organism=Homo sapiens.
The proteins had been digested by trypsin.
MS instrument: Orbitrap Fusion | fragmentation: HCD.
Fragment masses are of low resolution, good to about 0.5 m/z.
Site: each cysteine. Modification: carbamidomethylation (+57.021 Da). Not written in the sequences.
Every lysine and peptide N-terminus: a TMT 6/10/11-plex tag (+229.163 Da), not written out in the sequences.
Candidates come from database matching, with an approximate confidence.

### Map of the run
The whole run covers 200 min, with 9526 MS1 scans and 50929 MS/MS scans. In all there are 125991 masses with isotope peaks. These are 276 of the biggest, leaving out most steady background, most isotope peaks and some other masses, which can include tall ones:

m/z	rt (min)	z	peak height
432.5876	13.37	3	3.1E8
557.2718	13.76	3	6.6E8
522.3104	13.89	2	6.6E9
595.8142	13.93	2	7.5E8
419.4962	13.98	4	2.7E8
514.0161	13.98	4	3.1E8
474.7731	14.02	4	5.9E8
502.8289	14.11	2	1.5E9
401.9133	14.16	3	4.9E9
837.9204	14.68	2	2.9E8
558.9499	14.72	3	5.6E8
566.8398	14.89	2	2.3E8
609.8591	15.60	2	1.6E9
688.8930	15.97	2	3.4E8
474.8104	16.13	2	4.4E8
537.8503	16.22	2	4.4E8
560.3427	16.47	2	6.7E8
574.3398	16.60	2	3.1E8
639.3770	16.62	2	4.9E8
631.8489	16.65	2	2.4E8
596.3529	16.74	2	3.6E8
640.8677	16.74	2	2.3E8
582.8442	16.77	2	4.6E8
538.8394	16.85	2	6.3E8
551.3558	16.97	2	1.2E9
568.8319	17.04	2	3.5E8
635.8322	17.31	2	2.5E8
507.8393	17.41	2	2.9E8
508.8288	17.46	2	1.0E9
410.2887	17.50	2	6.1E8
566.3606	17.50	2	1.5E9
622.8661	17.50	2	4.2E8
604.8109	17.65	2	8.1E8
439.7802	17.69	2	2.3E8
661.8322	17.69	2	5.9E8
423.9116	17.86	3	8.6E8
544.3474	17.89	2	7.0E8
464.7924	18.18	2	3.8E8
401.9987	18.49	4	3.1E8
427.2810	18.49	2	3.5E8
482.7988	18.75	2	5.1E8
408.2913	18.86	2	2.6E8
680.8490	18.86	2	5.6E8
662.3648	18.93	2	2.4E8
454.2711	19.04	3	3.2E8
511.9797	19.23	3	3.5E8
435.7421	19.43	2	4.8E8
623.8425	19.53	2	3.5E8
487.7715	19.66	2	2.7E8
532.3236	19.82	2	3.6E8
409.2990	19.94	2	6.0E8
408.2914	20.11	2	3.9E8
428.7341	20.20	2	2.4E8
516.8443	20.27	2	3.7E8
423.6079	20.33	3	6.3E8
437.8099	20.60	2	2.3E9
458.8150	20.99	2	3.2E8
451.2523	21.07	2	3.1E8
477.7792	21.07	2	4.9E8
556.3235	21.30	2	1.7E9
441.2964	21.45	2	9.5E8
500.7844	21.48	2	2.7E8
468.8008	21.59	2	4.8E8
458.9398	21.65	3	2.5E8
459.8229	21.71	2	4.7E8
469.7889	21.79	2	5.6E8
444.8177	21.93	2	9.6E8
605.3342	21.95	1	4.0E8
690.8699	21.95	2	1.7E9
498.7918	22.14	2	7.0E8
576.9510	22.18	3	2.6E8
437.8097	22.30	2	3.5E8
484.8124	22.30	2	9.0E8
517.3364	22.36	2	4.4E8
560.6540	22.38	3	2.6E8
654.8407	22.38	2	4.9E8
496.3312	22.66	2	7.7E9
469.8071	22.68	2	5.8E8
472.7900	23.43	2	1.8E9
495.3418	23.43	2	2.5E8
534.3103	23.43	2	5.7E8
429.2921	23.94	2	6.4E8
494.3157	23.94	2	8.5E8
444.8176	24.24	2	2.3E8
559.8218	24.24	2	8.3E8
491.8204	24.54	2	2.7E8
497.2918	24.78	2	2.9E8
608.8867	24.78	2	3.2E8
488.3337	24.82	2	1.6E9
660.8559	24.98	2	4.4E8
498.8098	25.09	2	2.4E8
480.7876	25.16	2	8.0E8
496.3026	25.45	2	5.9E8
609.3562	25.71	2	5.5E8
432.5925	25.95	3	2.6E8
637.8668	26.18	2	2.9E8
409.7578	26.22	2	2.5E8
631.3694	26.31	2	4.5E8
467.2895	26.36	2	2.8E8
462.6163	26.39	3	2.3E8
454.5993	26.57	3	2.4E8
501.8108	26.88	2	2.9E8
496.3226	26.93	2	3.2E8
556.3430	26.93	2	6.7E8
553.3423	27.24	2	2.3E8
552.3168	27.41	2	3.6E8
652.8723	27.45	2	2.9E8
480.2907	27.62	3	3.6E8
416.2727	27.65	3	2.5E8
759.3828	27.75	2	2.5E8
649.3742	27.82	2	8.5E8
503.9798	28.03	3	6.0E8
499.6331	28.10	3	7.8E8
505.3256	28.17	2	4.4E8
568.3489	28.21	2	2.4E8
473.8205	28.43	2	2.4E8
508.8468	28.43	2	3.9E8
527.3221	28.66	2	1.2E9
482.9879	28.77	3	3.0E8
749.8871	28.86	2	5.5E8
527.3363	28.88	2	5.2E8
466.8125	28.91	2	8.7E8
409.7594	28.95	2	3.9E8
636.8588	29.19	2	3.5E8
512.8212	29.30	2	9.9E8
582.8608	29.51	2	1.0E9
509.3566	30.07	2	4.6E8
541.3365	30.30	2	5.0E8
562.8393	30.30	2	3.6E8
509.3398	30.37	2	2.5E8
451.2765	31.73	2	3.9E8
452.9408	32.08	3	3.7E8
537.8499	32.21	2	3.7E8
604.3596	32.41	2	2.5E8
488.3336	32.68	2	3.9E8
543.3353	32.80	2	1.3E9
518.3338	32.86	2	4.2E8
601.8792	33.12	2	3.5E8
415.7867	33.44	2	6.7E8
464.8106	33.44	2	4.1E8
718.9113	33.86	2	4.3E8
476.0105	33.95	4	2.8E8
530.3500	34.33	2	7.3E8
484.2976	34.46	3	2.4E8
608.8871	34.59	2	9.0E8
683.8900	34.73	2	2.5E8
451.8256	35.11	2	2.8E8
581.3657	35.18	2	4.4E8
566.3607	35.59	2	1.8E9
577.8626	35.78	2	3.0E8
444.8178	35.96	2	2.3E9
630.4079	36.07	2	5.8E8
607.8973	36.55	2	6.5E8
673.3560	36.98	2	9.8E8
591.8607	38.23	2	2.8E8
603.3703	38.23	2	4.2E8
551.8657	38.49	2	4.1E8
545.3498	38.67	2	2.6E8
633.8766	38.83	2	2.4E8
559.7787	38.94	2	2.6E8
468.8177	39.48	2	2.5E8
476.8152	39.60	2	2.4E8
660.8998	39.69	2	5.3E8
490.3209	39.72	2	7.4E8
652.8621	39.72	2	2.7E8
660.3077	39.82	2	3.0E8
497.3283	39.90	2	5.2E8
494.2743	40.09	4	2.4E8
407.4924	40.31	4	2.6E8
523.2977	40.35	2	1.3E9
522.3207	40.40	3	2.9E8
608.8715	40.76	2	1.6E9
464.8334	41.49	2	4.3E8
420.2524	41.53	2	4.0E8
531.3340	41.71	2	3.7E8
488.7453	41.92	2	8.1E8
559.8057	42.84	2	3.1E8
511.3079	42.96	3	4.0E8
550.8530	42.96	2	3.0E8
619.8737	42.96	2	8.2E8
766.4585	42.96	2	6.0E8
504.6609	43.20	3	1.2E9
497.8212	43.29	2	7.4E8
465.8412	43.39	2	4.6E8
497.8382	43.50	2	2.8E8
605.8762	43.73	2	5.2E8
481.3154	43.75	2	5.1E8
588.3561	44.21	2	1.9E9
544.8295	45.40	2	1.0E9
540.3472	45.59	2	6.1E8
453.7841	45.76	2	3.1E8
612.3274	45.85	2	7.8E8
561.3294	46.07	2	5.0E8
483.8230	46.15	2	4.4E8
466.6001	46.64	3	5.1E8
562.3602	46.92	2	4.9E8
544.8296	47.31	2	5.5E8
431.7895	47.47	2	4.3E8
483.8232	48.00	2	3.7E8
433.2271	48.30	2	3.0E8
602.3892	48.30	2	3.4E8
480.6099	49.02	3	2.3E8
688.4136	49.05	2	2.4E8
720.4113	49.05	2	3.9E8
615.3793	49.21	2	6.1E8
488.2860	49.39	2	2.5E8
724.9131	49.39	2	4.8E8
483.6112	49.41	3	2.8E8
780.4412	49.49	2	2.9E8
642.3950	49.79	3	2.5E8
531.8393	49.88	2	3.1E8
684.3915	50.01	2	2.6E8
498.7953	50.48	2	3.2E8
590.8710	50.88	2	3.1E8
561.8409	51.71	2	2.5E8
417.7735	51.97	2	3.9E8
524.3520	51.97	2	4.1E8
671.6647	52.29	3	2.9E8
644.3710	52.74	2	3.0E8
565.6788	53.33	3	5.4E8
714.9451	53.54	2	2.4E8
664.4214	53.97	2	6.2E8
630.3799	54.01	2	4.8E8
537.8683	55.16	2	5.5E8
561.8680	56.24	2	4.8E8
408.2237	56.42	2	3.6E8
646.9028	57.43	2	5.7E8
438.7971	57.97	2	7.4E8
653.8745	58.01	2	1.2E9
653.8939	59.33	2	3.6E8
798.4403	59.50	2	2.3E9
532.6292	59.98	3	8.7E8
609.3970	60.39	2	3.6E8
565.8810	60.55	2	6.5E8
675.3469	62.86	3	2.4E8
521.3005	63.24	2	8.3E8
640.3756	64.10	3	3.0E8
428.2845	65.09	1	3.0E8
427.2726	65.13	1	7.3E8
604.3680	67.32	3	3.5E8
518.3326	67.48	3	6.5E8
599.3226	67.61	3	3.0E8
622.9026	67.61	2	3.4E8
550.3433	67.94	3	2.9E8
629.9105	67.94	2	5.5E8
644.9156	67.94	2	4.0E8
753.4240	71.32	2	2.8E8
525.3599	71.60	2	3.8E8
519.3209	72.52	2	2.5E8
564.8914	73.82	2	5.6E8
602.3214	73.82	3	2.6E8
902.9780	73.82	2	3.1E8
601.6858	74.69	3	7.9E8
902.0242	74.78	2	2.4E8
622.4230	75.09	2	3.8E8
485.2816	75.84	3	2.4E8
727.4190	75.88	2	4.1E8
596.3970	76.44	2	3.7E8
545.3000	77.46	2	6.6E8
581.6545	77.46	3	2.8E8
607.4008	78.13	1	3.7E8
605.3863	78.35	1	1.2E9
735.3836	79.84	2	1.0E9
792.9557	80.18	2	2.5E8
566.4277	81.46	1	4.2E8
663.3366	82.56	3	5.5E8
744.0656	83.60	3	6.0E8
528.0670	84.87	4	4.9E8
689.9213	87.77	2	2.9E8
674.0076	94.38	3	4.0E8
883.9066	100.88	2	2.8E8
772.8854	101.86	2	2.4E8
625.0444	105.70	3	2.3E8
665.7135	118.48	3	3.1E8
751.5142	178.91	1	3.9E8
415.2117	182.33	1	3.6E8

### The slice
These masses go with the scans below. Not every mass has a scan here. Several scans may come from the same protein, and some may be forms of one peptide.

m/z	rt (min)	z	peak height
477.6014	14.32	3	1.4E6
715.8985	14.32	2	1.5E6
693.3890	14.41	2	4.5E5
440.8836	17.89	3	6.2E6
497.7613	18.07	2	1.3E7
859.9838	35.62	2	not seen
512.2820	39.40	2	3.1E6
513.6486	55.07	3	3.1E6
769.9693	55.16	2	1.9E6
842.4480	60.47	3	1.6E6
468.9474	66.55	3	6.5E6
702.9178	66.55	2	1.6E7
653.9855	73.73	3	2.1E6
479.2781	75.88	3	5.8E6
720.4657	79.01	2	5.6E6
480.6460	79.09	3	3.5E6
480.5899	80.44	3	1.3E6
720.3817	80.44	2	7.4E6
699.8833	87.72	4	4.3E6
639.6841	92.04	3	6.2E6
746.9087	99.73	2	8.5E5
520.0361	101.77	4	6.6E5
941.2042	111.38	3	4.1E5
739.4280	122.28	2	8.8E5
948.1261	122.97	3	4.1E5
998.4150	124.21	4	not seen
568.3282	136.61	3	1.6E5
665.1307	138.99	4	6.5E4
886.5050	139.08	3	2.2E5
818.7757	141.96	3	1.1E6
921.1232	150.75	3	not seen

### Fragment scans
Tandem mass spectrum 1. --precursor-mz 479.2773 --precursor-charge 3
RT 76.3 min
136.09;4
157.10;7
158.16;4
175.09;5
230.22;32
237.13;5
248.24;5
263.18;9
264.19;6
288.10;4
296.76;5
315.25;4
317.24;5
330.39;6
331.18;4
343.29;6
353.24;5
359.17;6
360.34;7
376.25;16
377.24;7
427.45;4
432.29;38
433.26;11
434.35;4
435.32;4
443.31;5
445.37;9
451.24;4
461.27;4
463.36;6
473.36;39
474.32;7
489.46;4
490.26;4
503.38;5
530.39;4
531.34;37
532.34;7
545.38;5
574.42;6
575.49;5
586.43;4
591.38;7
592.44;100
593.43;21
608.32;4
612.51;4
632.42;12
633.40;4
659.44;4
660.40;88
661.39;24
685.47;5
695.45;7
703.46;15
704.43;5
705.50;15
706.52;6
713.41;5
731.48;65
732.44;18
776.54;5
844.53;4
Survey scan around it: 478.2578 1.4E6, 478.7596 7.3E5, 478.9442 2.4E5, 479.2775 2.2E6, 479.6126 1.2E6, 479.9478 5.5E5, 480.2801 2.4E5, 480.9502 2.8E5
Candidate: GLMEAISEK
Est. probability: 85%
Not ruled out: something unlisted - 15%
From: Grainyhead-like protein 2 homolog (GRHL2, Q6ISB3)
Assignments: y1 376.25, y3 592.44, y4 705.50, y4^2+ 353.24, y5 776.54, b3 531.34, b4 660.40, b5 731.48, b6 844.53, y3-18 574.42, b5-18 713.41, a3 503.38, a4 632.42, a5 703.46, parent-18^3+ 473.36, b3 iso1 532.34, y3 iso1 593.43, b4 iso1 661.39, y4 iso1 706.52, b5 iso1 732.44

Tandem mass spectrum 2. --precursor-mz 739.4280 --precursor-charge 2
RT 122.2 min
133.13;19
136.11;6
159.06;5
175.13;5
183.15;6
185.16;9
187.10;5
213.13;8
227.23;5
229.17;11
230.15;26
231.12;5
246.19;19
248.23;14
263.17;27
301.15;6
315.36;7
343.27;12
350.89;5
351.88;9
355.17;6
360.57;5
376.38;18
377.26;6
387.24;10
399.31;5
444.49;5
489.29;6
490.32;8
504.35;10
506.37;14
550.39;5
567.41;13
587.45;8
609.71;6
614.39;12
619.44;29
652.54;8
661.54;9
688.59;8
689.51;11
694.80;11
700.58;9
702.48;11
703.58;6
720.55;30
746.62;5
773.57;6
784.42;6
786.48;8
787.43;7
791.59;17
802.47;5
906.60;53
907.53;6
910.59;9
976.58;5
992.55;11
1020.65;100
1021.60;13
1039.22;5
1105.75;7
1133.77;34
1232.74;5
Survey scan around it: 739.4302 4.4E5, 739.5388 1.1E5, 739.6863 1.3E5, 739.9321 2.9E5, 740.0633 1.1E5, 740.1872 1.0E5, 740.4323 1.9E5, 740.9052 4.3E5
Candidate: IYLTADNLVLN
Est. probability: 99%
From: Prohibitin-2 (PHB2, Q99623)
Assignments: y1 133.13, y2 246.19, b1 343.27, b2 506.37, b3 619.44, b4 720.55, b5 791.59, b6 906.60, b7 1020.65, b8 1133.77, b9 1232.74, y2-17 229.17, b4-18 702.48, b5-18 773.57, a1 315.36, a8 1105.75, Y immonium 136.11, b4-18 iso1 703.58, b6 iso1 907.53, b7 iso1 1021.60

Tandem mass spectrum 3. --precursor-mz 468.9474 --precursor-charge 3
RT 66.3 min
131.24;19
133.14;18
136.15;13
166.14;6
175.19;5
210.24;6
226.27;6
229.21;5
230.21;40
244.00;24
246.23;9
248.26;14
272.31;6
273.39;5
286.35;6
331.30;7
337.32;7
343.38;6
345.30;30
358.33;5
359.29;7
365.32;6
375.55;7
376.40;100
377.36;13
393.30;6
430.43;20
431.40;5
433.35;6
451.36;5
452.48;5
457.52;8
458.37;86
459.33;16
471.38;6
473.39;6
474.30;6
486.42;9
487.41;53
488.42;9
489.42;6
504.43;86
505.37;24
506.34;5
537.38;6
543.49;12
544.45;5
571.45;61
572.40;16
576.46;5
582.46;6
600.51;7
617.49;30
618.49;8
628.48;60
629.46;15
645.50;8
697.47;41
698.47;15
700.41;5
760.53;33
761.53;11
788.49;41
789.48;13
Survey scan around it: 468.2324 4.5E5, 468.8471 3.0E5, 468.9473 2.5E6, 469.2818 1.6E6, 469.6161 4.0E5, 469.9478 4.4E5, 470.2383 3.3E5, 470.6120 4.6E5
Candidate: DLIGCLQK
Est. probability: 99%
From: Nucleolar complex protein 2 homolog (NOC2L, Q9Y3T9)
Assignments: y1 376.40, y2 504.43, y3 617.49, b1 345.30, b2 458.37, b3 571.45, b4 628.48, b5 788.49, b6^2+ 451.36, y1-18 358.33, y1-17 359.29, y2-18 486.42, y2-17 487.41, a2 430.43, a3 543.49, y1 iso1 377.36, b2 iso1 459.33, y2-17 iso1 488.42, y2 iso1 505.37, b3 iso1 572.40, y3 iso1 618.49, b4 iso1 629.46, b5 iso1 789.48

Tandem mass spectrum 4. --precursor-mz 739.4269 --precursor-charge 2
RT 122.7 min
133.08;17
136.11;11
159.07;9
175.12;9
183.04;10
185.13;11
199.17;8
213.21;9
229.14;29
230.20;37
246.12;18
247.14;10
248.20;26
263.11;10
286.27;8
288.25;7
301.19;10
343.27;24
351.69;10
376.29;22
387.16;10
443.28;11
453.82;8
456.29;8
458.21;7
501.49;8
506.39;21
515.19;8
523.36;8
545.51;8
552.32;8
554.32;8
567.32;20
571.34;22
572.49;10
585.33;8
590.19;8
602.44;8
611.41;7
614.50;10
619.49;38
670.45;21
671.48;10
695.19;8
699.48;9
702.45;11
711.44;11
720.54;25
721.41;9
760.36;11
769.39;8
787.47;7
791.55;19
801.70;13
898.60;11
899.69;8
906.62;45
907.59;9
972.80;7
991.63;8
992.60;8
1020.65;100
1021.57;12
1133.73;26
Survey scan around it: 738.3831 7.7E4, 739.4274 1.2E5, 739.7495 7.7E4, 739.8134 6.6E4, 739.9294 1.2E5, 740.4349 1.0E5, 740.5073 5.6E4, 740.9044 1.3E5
Same precursor as scan 2. Shared peaks include scan 2's b3, b4, b5, b6, b7, b8, y1 and y2.
Candidate: IYLTADNLVLN
Est. probability: 99%
From: Prohibitin-2 (PHB2, Q99623)
Assignments: y1 133.08, y2 246.12, y4 458.21, y9 972.80, b1 343.27, b2 506.39, b3 619.49, b4 720.54, b5 791.55, b6 906.62, b7 1020.65, b8 1133.73, y6-17 670.45, b4-18 702.45, a7 992.60, Y immonium 136.11, y6-17 iso1 671.48, b4 iso1 721.41, b6 iso1 907.59, b7 iso1 1021.57

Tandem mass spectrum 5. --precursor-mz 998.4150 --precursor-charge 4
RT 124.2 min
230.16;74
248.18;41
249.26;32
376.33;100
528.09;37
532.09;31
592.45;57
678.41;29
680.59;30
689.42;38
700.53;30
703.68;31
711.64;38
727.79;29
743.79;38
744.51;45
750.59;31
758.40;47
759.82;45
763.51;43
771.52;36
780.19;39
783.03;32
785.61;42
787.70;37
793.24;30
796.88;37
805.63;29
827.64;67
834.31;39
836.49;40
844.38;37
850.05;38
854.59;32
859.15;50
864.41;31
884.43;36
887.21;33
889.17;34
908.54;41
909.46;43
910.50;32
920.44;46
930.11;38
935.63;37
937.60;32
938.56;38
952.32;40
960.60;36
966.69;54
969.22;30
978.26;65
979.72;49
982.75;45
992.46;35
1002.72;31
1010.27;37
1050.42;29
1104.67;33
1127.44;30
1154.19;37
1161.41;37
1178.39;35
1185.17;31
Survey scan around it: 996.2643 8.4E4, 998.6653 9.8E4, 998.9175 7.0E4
Candidate: no peptide assigned

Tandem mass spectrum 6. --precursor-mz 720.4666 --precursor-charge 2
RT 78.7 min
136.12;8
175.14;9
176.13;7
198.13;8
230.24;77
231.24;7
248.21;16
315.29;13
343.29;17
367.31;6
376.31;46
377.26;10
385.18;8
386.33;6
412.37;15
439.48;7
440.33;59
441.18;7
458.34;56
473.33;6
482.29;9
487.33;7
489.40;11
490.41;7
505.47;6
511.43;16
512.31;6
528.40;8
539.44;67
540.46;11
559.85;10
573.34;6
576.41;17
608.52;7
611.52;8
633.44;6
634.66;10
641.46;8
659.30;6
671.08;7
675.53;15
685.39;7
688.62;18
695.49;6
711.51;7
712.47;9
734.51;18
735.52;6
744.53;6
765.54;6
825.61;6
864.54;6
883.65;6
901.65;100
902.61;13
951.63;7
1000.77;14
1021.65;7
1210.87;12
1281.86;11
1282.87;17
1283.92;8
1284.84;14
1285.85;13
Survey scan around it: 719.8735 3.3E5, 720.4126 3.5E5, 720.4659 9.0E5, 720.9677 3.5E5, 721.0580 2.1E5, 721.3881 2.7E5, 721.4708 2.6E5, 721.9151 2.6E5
Candidate: PLVPEVSIK
Est. probability: 99%
From: Multifunctional protein CAD (CAD, P27708)
Assignments: y1 376.31, y2 489.40, y3 576.41, y4 675.53, y6 901.65, y7 1000.77, b2 440.33, b3 539.44, b5 765.54, b6 864.54, b7 951.63, y6-18 883.65, a2 412.37, a3 511.43, a4 608.52, parent-18^2+ 711.51, y1 iso1 377.26, b2 iso1 441.18, b3 iso1 540.46, y6 iso1 902.61

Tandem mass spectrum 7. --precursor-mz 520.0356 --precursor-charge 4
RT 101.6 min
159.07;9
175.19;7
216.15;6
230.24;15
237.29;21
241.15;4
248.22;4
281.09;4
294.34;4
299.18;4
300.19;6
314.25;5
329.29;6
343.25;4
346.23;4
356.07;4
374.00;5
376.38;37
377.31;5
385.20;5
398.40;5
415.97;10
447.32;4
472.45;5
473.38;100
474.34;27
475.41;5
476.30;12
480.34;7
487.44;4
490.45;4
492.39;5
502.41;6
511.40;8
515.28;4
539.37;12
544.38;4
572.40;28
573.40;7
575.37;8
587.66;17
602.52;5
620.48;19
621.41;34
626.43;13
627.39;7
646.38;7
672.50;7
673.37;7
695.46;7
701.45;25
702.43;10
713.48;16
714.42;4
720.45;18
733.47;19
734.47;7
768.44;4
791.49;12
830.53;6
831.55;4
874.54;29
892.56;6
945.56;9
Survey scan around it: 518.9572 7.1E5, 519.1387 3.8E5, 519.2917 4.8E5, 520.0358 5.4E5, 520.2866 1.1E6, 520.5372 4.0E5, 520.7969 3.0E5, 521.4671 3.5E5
Candidate: AGDVEEDASQLIFPK
Est. probability: 99%
From: DNA-directed RNA polymerase II subunit RPB4 (POLR2D, O15514)
Assignments: y1 376.38, y3 620.48, y4 733.47, b4 572.40, b5 701.45, b6 830.53, b6^2+ 415.97, b7 945.56, b12-18^2+ 720.45, y2^2+ or b3^2+ 237.29, y2 or b3 473.38, y1 iso1 377.31, b4 iso1 573.40, b5 iso1 702.43, y4 iso1 734.47, b6 iso1 831.55

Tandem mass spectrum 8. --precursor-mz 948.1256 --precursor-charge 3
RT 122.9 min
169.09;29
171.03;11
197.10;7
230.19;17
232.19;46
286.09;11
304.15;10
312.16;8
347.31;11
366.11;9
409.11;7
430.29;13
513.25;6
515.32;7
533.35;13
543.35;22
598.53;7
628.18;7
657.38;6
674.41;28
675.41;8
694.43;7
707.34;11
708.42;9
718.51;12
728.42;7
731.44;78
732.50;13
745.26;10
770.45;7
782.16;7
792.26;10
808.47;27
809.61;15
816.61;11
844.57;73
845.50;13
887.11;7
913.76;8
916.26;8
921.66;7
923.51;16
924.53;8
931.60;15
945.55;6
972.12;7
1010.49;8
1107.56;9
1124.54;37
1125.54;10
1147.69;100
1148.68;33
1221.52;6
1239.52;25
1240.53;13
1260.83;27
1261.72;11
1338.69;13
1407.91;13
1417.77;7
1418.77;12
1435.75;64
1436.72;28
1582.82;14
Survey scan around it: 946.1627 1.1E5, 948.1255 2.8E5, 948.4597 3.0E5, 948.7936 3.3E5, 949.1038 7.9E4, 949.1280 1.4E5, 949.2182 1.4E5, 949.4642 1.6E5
Candidate: AELMGISTDIFPVDNSDTSSSVDGR
Est. probability: 99%
From: PHD finger protein 14 (PHF14, O94880)
Assignments: y2 232.19, y3 347.31, y5 533.35, y7 707.34, y8 808.47, y9 923.51, y10 1010.49, y11 1124.54, y12 1239.52, y13 1338.69, y14 1435.75, y14^2+ 718.51, y15 1582.82, y15^2+ 792.26, b2 430.29, b3 543.35, b4 674.41, b5 731.44, b6 844.57, b7 931.60, b9 1147.69, b10 1260.83, b11 1407.91, y5-18 515.32, y11-17 1107.56, y12-18 1221.52, y14-18 1417.77, b4-17 657.38, a6 816.61, b4 iso1 675.41, b5 iso1 732.50, y8 iso1 809.61, b6 iso1 845.50, y9 iso1 924.53, y11 iso1 1125.54, b9 iso1 1148.68, y12 iso1 1240.53, b10 iso1 1261.72, y14 iso1 1436.72

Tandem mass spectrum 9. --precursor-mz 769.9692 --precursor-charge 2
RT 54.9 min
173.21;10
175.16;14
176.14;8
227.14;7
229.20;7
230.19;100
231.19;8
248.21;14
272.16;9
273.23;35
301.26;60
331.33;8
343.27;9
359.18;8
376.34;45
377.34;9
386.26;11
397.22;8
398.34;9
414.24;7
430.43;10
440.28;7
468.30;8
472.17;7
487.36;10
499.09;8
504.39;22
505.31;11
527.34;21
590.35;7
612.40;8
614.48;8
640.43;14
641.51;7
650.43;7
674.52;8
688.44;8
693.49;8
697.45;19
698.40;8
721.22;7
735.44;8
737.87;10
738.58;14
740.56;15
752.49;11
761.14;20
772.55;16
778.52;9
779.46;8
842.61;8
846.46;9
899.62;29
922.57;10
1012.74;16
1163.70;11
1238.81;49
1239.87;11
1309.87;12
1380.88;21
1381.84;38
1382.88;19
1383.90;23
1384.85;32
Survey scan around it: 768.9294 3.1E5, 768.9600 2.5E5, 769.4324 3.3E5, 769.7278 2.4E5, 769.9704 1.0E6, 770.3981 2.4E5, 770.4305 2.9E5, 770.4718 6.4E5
Candidate: APELGAPGIQK
Est. probability: 99%
From: Protein timeless homolog (TIMELESS, Q9UNS1)
Assignments: y1 376.34, y2 504.39, y4 674.52, y5^2+ 386.26, y6 842.61, y7 899.62, y8 1012.74, y10 1238.81, b1 301.26, b2 398.34, b3 527.34, b4 640.43, b5 697.45, b8 922.57, b10 1163.70, y2-17 487.36, a1 273.23, a4 612.40, parent-18^2+ 761.14, y1 iso1 377.34, b4 iso1 641.51, b5 iso1 698.40, y10 iso1 1239.87

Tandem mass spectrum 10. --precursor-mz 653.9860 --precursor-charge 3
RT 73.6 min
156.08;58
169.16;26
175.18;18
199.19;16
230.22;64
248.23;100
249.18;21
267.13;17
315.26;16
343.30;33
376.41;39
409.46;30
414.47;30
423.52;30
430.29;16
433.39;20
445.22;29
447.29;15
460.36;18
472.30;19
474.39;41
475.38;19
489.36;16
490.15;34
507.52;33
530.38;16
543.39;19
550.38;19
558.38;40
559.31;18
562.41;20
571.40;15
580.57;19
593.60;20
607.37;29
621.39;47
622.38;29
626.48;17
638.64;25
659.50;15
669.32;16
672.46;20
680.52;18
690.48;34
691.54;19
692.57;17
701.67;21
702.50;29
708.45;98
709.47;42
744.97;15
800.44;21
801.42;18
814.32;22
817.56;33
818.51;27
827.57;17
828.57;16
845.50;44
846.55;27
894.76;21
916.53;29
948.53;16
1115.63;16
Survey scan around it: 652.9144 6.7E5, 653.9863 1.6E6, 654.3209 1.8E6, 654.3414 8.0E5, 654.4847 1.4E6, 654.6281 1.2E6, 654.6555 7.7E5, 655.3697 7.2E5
Candidate: LMFSHPAFNQLCEH
Est. probability: 99%
From: FAST kinase domain-containing protein 2, mitochondrial (FASTKD2, Q9NYY8)
Assignments: y1 156.08, y3 445.22, y6 800.44, y9 1115.63, b1 343.30, b3 621.39, b4 708.45, b5 845.50, b5^2+ 423.52, b7^2+ 507.52, y2-18 267.13, y5-17 669.32, b4-18 690.48, b5-18 827.57, a1 315.26, y7^2+ or b2 474.39, y9^2+ or y4 558.38, b4-18 iso1 691.54, b4 iso1 709.47, b5 iso1 846.55

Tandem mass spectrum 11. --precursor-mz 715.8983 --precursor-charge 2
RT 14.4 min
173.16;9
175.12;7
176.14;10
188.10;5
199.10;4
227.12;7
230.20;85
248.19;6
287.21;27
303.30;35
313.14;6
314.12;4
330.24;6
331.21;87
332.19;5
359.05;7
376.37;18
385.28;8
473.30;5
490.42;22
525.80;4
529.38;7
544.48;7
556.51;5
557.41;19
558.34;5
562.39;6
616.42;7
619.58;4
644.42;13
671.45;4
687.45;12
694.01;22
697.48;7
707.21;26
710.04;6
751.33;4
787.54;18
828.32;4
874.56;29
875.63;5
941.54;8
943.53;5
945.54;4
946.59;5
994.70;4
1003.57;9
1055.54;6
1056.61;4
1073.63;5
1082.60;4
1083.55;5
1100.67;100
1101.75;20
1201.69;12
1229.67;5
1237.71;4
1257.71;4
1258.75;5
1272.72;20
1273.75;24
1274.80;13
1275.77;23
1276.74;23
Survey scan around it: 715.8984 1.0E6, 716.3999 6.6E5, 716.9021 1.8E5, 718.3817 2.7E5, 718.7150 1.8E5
Candidate: TPESAPENK
Est. probability: 99%
From: Msx2-interacting protein (SPEN, Q96T58)
Assignments: y1 376.37, y2 490.42, y3 619.58, y5 787.54, y6 874.56, y7 1003.57, y8 1100.67, b1 331.21, b3 557.41, b4 644.42, b7 941.54, b8 1055.54, y2-17 473.30, y8-18 1082.60, y8-17 1083.55, b5-18 697.48, a1 303.30, a3 529.38, a4 616.42, a5 687.45, parent-18^2+ 707.21, b3 iso1 558.34, y6 iso1 875.63, b8 iso1 1056.61, y8 iso1 1101.75

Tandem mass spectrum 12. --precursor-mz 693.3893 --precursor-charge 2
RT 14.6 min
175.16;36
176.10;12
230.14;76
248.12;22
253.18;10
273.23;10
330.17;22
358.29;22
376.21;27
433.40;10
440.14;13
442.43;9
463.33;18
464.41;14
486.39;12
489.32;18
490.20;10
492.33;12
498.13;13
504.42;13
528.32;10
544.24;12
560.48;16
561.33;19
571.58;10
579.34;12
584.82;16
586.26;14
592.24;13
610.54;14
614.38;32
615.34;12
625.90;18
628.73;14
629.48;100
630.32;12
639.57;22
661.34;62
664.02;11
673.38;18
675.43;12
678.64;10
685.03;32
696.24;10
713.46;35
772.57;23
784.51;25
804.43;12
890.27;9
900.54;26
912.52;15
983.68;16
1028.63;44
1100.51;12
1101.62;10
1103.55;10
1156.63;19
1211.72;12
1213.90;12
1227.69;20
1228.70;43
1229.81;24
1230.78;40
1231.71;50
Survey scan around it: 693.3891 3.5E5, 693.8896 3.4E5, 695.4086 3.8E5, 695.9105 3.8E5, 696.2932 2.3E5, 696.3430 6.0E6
Candidate: QQQVAQAVER
Est. probability: 99%
From: Transducin-like enhancer protein 3 (TLE3, Q04726) (or a close relative)
Assignments: y1 175.16, y6 673.38, y7 772.57, y8 900.54, y9 1028.63, b1 358.29, b2 486.39, b3 614.38, b4 713.46, b5 784.51, b6 912.52, b7 983.68, b9 1211.72, b3 iso1 615.34

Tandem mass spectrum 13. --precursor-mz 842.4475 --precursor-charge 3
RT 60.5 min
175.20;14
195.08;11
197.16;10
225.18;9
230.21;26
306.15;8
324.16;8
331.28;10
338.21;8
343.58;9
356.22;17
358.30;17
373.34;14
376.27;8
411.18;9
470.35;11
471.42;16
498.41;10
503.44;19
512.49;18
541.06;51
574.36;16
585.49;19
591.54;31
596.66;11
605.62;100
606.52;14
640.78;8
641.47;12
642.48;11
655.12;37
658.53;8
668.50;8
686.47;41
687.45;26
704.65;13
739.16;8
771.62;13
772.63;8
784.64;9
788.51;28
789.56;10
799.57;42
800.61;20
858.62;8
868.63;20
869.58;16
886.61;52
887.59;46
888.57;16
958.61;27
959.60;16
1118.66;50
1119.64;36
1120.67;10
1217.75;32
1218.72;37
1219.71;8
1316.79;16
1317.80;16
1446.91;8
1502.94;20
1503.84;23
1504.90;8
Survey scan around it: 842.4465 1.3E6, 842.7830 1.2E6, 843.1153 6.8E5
Candidate: QINTLSHGEVVCAVTISNPTR
Est. probability: 99%
From: Transducin-like enhancer protein 3 (TLE3, Q04726)
Assignments: y1 175.20, y3 373.34, y5 574.36, y6 687.45, y7 788.51, y8 887.59, y9 958.61, y10 1118.66, y11 1217.75, y12 1316.79, y14 1502.94, b1 358.30, b2 471.42, b3 585.49, b4 686.47, b5 799.57, b6 886.61, b7^2+ 512.49, b8^2+ 541.06, b9^2+ 605.62, b10^2+ 655.12, b11^2+ 704.65, b12^2+ 784.64, y3-17 356.22, y4-17 470.35, b4-18 668.50, b6-18 868.63, a4 658.53, a6 858.62, y7 iso1 789.56, b5 iso1 800.61, y8 iso1 888.57, y9 iso1 959.60, y10 iso1 1119.64, y12 iso1 1317.80, y14 iso1 1503.84

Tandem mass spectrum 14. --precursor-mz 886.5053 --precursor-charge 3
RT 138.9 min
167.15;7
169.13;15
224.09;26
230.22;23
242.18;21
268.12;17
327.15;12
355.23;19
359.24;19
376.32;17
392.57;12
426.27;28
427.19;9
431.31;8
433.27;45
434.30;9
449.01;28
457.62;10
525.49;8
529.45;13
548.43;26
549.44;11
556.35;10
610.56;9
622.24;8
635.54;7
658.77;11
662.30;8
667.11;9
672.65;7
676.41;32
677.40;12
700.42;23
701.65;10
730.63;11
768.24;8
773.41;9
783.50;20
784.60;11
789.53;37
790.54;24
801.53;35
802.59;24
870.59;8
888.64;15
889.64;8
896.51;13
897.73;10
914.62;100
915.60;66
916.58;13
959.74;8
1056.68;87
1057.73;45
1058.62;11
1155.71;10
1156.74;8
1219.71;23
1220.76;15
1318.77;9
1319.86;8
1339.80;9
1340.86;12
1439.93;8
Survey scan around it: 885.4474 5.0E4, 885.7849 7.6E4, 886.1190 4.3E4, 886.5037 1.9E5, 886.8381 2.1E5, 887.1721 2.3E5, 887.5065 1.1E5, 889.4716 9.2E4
Candidate: EPPFTLPSGLAVYPAVLQDGK
Est. probability: 99%
From: Protein-associating with the carboxyl-terminal domain of ezrin (SCYL3, Q8IZE3)
Assignments: y1 376.32, y2 433.27, y3 548.43, y4 676.41, y5 789.53, y6 888.64, y7 959.74, y8 1056.68, y9 1219.71, y9^2+ 610.56, y10 1318.77, b1 359.24, b4 700.42, b6 914.62, b9 1155.71, b11 1339.80, y6-18 870.59, b5-18 783.50, b6-18 896.51, b13^2+ or b5 801.53, y2 iso1 434.30, y3 iso1 549.44, y4 iso1 677.40, b5-18 iso1 784.60, y5 iso1 790.54, y6 iso1 889.64, b6 iso1 915.60, y8 iso1 1057.73, b9 iso1 1156.74, y9 iso1 1220.76, y10 iso1 1319.86

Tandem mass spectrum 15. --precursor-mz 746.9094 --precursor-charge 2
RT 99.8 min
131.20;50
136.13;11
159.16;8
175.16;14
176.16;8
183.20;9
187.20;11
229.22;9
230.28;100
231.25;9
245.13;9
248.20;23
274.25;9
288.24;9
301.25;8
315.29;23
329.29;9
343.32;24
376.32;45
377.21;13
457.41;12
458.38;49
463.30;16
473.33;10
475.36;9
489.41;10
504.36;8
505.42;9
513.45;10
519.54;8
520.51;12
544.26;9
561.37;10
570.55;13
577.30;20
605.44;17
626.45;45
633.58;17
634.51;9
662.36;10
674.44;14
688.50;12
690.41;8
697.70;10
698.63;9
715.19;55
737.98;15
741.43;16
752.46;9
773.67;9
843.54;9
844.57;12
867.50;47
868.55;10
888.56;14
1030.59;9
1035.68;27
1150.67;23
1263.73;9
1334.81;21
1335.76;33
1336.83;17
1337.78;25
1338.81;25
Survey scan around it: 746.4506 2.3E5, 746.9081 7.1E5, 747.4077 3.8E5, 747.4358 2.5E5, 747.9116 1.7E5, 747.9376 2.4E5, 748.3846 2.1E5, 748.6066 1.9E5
Candidate: IDFFDYSK
Est. probability: 99%
From: E3 ubiquitin-protein ligase RNF216 (RNF216, Q9NWF9)
Assignments: y1 376.32, y2 463.30, y3 626.45, y4 741.43, y5 888.56, y6 1035.68, y7 1150.67, b1 343.32, b2 458.38, b3 605.44, b4 752.46, b5 867.50, b6 1030.59, a1 315.29, parent-18^2+ 737.98, Y immonium 136.13, y1 iso1 377.21, b5 iso1 868.55

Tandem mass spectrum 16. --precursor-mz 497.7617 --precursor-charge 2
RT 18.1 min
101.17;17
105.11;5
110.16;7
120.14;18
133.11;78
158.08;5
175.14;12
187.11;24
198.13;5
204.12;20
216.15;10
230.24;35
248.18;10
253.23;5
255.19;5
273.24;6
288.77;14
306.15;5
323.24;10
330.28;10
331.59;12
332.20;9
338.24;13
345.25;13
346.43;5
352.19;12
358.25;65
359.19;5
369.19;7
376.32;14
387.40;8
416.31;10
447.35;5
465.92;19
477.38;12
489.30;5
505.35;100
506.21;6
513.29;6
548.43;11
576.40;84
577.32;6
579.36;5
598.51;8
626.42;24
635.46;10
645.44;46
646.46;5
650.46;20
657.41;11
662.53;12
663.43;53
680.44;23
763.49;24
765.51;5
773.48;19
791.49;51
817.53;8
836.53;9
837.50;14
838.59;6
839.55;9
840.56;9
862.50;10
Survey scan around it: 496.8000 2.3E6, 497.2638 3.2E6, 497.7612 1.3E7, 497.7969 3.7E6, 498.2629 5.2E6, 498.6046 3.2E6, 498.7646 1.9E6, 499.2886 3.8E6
Candidate: no confident match

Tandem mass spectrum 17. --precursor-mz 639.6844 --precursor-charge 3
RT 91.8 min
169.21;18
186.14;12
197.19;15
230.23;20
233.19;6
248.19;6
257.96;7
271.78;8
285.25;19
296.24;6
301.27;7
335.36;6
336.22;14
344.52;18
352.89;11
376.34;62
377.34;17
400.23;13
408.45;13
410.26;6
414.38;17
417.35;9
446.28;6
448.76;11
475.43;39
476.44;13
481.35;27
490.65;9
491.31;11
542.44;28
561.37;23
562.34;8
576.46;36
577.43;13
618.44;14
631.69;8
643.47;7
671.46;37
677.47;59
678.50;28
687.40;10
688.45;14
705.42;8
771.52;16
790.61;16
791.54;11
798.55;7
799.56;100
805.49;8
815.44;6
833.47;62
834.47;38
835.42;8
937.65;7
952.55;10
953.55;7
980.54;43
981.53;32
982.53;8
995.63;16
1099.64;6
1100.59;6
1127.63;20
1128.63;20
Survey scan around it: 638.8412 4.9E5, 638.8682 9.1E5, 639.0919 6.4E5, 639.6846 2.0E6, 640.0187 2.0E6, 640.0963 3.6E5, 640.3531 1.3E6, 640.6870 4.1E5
Candidate: FVNSTGYLTEAEK
Est. probability: 99%
From: Formylglycine-generating enzyme (SUMF1, Q8NBK3)
Assignments: y1 376.34, y3 576.46, y4 705.42, b4 677.47, b10^2+ 671.46, y4-18 687.40, y4-17 688.45, b7-18 980.54, y3 iso1 577.43, b4 iso1 678.50, b7-18 iso1 981.53

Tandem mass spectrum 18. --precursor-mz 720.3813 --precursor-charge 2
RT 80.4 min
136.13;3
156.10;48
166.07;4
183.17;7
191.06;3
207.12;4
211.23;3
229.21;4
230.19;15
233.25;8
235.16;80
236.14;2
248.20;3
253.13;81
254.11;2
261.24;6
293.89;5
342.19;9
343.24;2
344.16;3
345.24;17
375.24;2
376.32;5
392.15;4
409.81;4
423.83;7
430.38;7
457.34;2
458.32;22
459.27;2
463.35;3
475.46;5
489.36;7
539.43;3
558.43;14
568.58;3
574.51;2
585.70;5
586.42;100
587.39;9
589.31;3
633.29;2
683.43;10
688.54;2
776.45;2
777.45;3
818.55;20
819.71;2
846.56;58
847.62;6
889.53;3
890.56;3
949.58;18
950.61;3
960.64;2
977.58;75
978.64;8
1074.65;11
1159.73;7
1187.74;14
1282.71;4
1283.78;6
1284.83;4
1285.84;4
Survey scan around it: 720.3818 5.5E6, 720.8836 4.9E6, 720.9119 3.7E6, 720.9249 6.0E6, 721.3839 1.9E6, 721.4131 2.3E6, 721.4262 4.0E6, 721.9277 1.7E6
Candidate: DLQPYMPIPH
Est. probability: 99%
From: Inner nuclear membrane protein Man1 (LEMD3, Q9Y2U8)
Assignments: y1 156.10, y2 253.13, y4 463.35, b1 345.24, b2 458.32, b3 586.42, b4 683.43, b5 846.56, b6 977.58, b7 1074.65, b8 1187.74, y2-18 235.16, b6-17 960.64, a2 430.38, a3 558.43, a5 818.55, a6 949.58, a8 1159.73, Y immonium 136.13, b2 iso1 459.27, b3 iso1 587.39, b5 iso1 847.62, b6 iso1 978.64

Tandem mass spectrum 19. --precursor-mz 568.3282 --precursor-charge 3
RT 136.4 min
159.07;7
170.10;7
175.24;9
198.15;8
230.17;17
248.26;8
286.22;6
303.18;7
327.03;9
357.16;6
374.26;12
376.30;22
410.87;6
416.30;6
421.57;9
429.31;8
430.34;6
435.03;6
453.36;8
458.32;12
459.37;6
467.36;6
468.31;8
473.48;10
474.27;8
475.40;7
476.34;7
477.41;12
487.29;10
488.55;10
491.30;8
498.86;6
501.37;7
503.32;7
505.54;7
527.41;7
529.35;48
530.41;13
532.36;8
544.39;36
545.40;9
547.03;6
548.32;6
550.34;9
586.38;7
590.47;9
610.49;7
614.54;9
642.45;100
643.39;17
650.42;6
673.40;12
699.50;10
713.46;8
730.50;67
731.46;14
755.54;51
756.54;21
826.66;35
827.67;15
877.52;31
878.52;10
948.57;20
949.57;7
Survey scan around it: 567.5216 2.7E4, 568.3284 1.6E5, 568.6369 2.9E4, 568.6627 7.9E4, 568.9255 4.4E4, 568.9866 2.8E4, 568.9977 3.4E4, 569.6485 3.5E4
Candidate: VEALLAFGEGLAQR
Est. probability: 99%
From: Nesprin-4 (SYNE4, Q8N205)
Assignments: y1 175.24, y2 303.18, y3 374.26, y5 544.39, y6 673.40, y7 730.50, y8 877.52, y9 948.57, b2 458.32, b3 529.35, b4 642.45, b5 755.54, b6 826.66, y2-17 286.22, y5-17 527.41, a3 501.37, y4 or b7^2+ 487.29, y12-18^2+ or a4 614.54, b3 iso1 530.41, y5 iso1 545.40, b4 iso1 643.39, y7 iso1 731.46, b5 iso1 756.54, b6 iso1 827.67, y8 iso1 878.52, y9 iso1 949.57

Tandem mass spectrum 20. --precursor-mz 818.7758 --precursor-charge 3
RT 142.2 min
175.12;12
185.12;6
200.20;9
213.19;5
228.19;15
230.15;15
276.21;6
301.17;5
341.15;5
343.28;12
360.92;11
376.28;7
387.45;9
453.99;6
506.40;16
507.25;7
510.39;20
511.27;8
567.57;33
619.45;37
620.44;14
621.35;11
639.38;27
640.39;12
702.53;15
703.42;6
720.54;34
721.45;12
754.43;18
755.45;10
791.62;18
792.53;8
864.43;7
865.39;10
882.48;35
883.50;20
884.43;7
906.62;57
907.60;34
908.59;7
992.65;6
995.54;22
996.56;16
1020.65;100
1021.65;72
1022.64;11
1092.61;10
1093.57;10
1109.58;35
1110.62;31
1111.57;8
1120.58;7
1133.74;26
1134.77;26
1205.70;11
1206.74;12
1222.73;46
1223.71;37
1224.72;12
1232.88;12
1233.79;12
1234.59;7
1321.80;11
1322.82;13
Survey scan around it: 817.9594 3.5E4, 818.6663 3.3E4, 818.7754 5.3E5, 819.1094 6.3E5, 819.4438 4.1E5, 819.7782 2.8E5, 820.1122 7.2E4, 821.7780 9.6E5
Compared with scan 2, this peptide measures about 976.46 Da heavier. The peaks in common include that scan's b2, b3, b4, b5, b6, b7, b8 and b9. Moved by the same mass: that scan's y1 to 1109.58 (y9 here), y2 to 1222.73 (y10 here).
Candidate: IYLTADNLVLNLQDESFTR
Est. probability: 99%
From: Prohibitin-2 (PHB2, Q99623)
Assignments: y1 175.12, y2 276.21, y4 510.39, y5 639.38, y6 754.43, y7 882.48, y8 995.54, y9 1109.58, y10 1222.73, y11 1321.80, b1 343.28, b2 506.40, b3 619.45, b4 720.54, b4^2+ 360.92, b5 791.62, b6 906.62, b6^2+ 453.99, b7 1020.65, b8 1133.74, b8^2+ 567.57, b9 1232.88, y7-18 864.43, y7-17 865.39, y9-17 1092.61, y10-17 1205.70, b4-18 702.53, a7 992.65, b2 iso1 507.25, y4 iso1 511.27, b3 iso1 620.44, y5 iso1 640.39, b4-18 iso1 703.42, b4 iso1 721.45, y6 iso1 755.45, b5 iso1 792.53, y7 iso1 883.50, b6 iso1 907.60, y8 iso1 996.56, b7 iso1 1021.65, y9 iso1 1110.62, y10 iso1 1223.71, b9 iso1 1233.79

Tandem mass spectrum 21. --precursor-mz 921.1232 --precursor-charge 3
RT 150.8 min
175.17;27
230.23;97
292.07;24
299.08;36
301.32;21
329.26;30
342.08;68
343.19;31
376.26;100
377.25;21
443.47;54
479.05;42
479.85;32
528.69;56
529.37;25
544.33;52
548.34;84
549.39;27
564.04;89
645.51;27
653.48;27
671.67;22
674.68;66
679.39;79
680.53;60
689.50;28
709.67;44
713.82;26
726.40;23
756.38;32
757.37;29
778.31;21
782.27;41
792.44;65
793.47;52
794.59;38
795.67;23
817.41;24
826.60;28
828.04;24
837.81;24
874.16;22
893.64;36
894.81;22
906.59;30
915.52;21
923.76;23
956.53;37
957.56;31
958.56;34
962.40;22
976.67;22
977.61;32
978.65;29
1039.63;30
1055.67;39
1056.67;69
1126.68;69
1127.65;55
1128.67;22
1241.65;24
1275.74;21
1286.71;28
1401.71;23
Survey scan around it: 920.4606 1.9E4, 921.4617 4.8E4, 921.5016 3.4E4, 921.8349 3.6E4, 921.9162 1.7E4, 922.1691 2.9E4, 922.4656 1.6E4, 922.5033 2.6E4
Candidate: no confident match

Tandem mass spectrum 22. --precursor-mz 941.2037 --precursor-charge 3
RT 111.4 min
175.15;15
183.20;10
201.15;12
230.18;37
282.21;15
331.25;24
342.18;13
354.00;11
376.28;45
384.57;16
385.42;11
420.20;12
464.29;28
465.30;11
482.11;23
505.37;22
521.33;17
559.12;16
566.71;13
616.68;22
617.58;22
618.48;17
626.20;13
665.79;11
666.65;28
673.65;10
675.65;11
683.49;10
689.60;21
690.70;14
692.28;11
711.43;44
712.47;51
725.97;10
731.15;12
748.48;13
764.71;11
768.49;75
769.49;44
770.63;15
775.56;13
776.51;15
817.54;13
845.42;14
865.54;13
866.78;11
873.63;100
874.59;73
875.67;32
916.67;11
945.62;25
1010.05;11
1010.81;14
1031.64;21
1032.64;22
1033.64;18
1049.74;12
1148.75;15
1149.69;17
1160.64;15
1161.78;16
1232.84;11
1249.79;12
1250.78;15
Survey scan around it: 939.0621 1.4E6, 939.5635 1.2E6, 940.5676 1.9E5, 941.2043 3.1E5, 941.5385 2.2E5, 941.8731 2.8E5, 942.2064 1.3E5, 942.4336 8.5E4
Candidate: TPPSVGPPSVTVVTLESAPSALEK
Est. probability: 99%
From: Msx2-interacting protein (SPEN, Q96T58)
Assignments: y1 376.28, y2 505.37, y3 618.48, y4 689.60, y5 776.51, y6 873.63, y8 1031.64, y9 1160.64, b1 331.25, b5 711.43, b6 768.49, b7 865.54, b9 1049.74, b10 1148.75, b11 1249.79, a5 683.49, b6 iso1 769.49

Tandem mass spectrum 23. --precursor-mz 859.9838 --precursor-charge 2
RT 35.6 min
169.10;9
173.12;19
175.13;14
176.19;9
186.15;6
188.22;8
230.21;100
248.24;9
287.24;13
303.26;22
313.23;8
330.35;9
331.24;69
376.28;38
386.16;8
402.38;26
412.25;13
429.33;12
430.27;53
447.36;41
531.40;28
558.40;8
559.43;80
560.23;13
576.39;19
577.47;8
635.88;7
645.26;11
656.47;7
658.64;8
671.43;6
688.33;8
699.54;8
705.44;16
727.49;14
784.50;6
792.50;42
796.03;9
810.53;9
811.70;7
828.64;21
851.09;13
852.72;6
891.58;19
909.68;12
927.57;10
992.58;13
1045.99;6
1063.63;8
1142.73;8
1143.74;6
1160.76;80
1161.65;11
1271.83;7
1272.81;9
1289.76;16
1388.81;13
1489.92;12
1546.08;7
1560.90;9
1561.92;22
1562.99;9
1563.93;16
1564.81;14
Candidate: TVEPATVSEEAK
Est. probability: 99%
From: Msx2-interacting protein (SPEN, Q96T58)
Assignments: y1 376.28, y2 447.36, y3 576.39, y4 705.44, y5 792.50, y6 891.58, y7 992.58, y8 1063.63, y9 1160.76, y10 1289.76, y11 1388.81, b1 331.24, b2 430.27, b3 559.43, b4 656.47, b5 727.49, b6 828.64, b7 927.57, b10 1272.81, y2-18 429.33, y3-18 558.40, y9-18 1142.73, y10-18 1271.83, b2-18 412.25, b6-18 810.53, b7-18 909.68, a1 303.26, a2 402.38, a3 531.40, a5 699.54, parent-18^2+ 851.09, b3 iso1 560.23, y3 iso1 577.47, y9 iso1 1161.65

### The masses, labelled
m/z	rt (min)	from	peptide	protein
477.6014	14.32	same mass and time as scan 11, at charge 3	TPESAPENK	SPEN
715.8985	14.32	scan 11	TPESAPENK	SPEN
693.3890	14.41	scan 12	QQQVAQAVER	TLE3 (or a close relative)
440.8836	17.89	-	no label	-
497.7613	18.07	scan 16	no label	-
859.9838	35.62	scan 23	TVEPATVSEEAK	SPEN
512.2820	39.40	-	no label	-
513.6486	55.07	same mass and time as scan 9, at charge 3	APELGAPGIQK	TIMELESS
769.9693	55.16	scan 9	APELGAPGIQK	TIMELESS
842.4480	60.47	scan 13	QINTLSHGEVVCAVTISNPTR	TLE3
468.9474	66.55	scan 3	DLIGCLQK	NOC2L
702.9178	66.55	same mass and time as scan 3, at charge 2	DLIGCLQK	NOC2L
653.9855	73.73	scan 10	LMFSHPAFNQLCEH	FASTKD2
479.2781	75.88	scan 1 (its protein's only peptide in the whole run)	GLMEAISEK	GRHL2 (rests on one peptide)
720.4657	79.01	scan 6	PLVPEVSIK	CAD
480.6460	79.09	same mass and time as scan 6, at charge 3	PLVPEVSIK	CAD
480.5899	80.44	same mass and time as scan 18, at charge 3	DLQPYMPIPH	LEMD3
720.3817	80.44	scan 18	DLQPYMPIPH	LEMD3
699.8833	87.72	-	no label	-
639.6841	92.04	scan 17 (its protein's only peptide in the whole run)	FVNSTGYLTEAEK	SUMF1 (rests on one peptide)
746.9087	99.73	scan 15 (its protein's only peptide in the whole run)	IDFFDYSK	RNF216 (rests on one peptide)
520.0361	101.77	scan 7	AGDVEEDASQLIFPK	POLR2D
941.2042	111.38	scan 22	TPPSVGPPSVTVVTLESAPSALEK	SPEN
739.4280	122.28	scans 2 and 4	IYLTADNLVLN	PHB2
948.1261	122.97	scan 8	AELMGISTDIFPVDNSDTSSSVDGR	PHF14
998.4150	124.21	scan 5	no label	-
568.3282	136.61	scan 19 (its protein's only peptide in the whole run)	VEALLAFGEGLAQR	SYNE4 (rests on one peptide)
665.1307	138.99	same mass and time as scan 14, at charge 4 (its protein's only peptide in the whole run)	EPPFTLPSGLAVYPAVLQDGK	SCYL3 (rests on one peptide)
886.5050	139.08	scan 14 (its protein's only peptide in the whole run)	EPPFTLPSGLAVYPAVLQDGK	SCYL3 (rests on one peptide)
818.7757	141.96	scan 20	IYLTADNLVLNLQDESFTR	PHB2
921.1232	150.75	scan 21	no label	-

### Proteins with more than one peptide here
- Scans 2, 4 and 20: 2 peptides of Prohibitin-2 (PHB2, Q99623). These scans cover residues 271-289 of its 299 residues.
- Scans 11, 22 and 23: 3 peptides of Msx2-interacting protein (SPEN, Q96T58). These scans cover residues 1619-1627, 1633-1656 and 1673-1684 of its 3664 residues.
- Scans 12 and 13: 2 peptides of Transducin-like enhancer protein 3 (TLE3, Q04726). These scans cover residues 101-110 and 479-499 of its 772 residues. 1 of the peptides could also come from a close relative.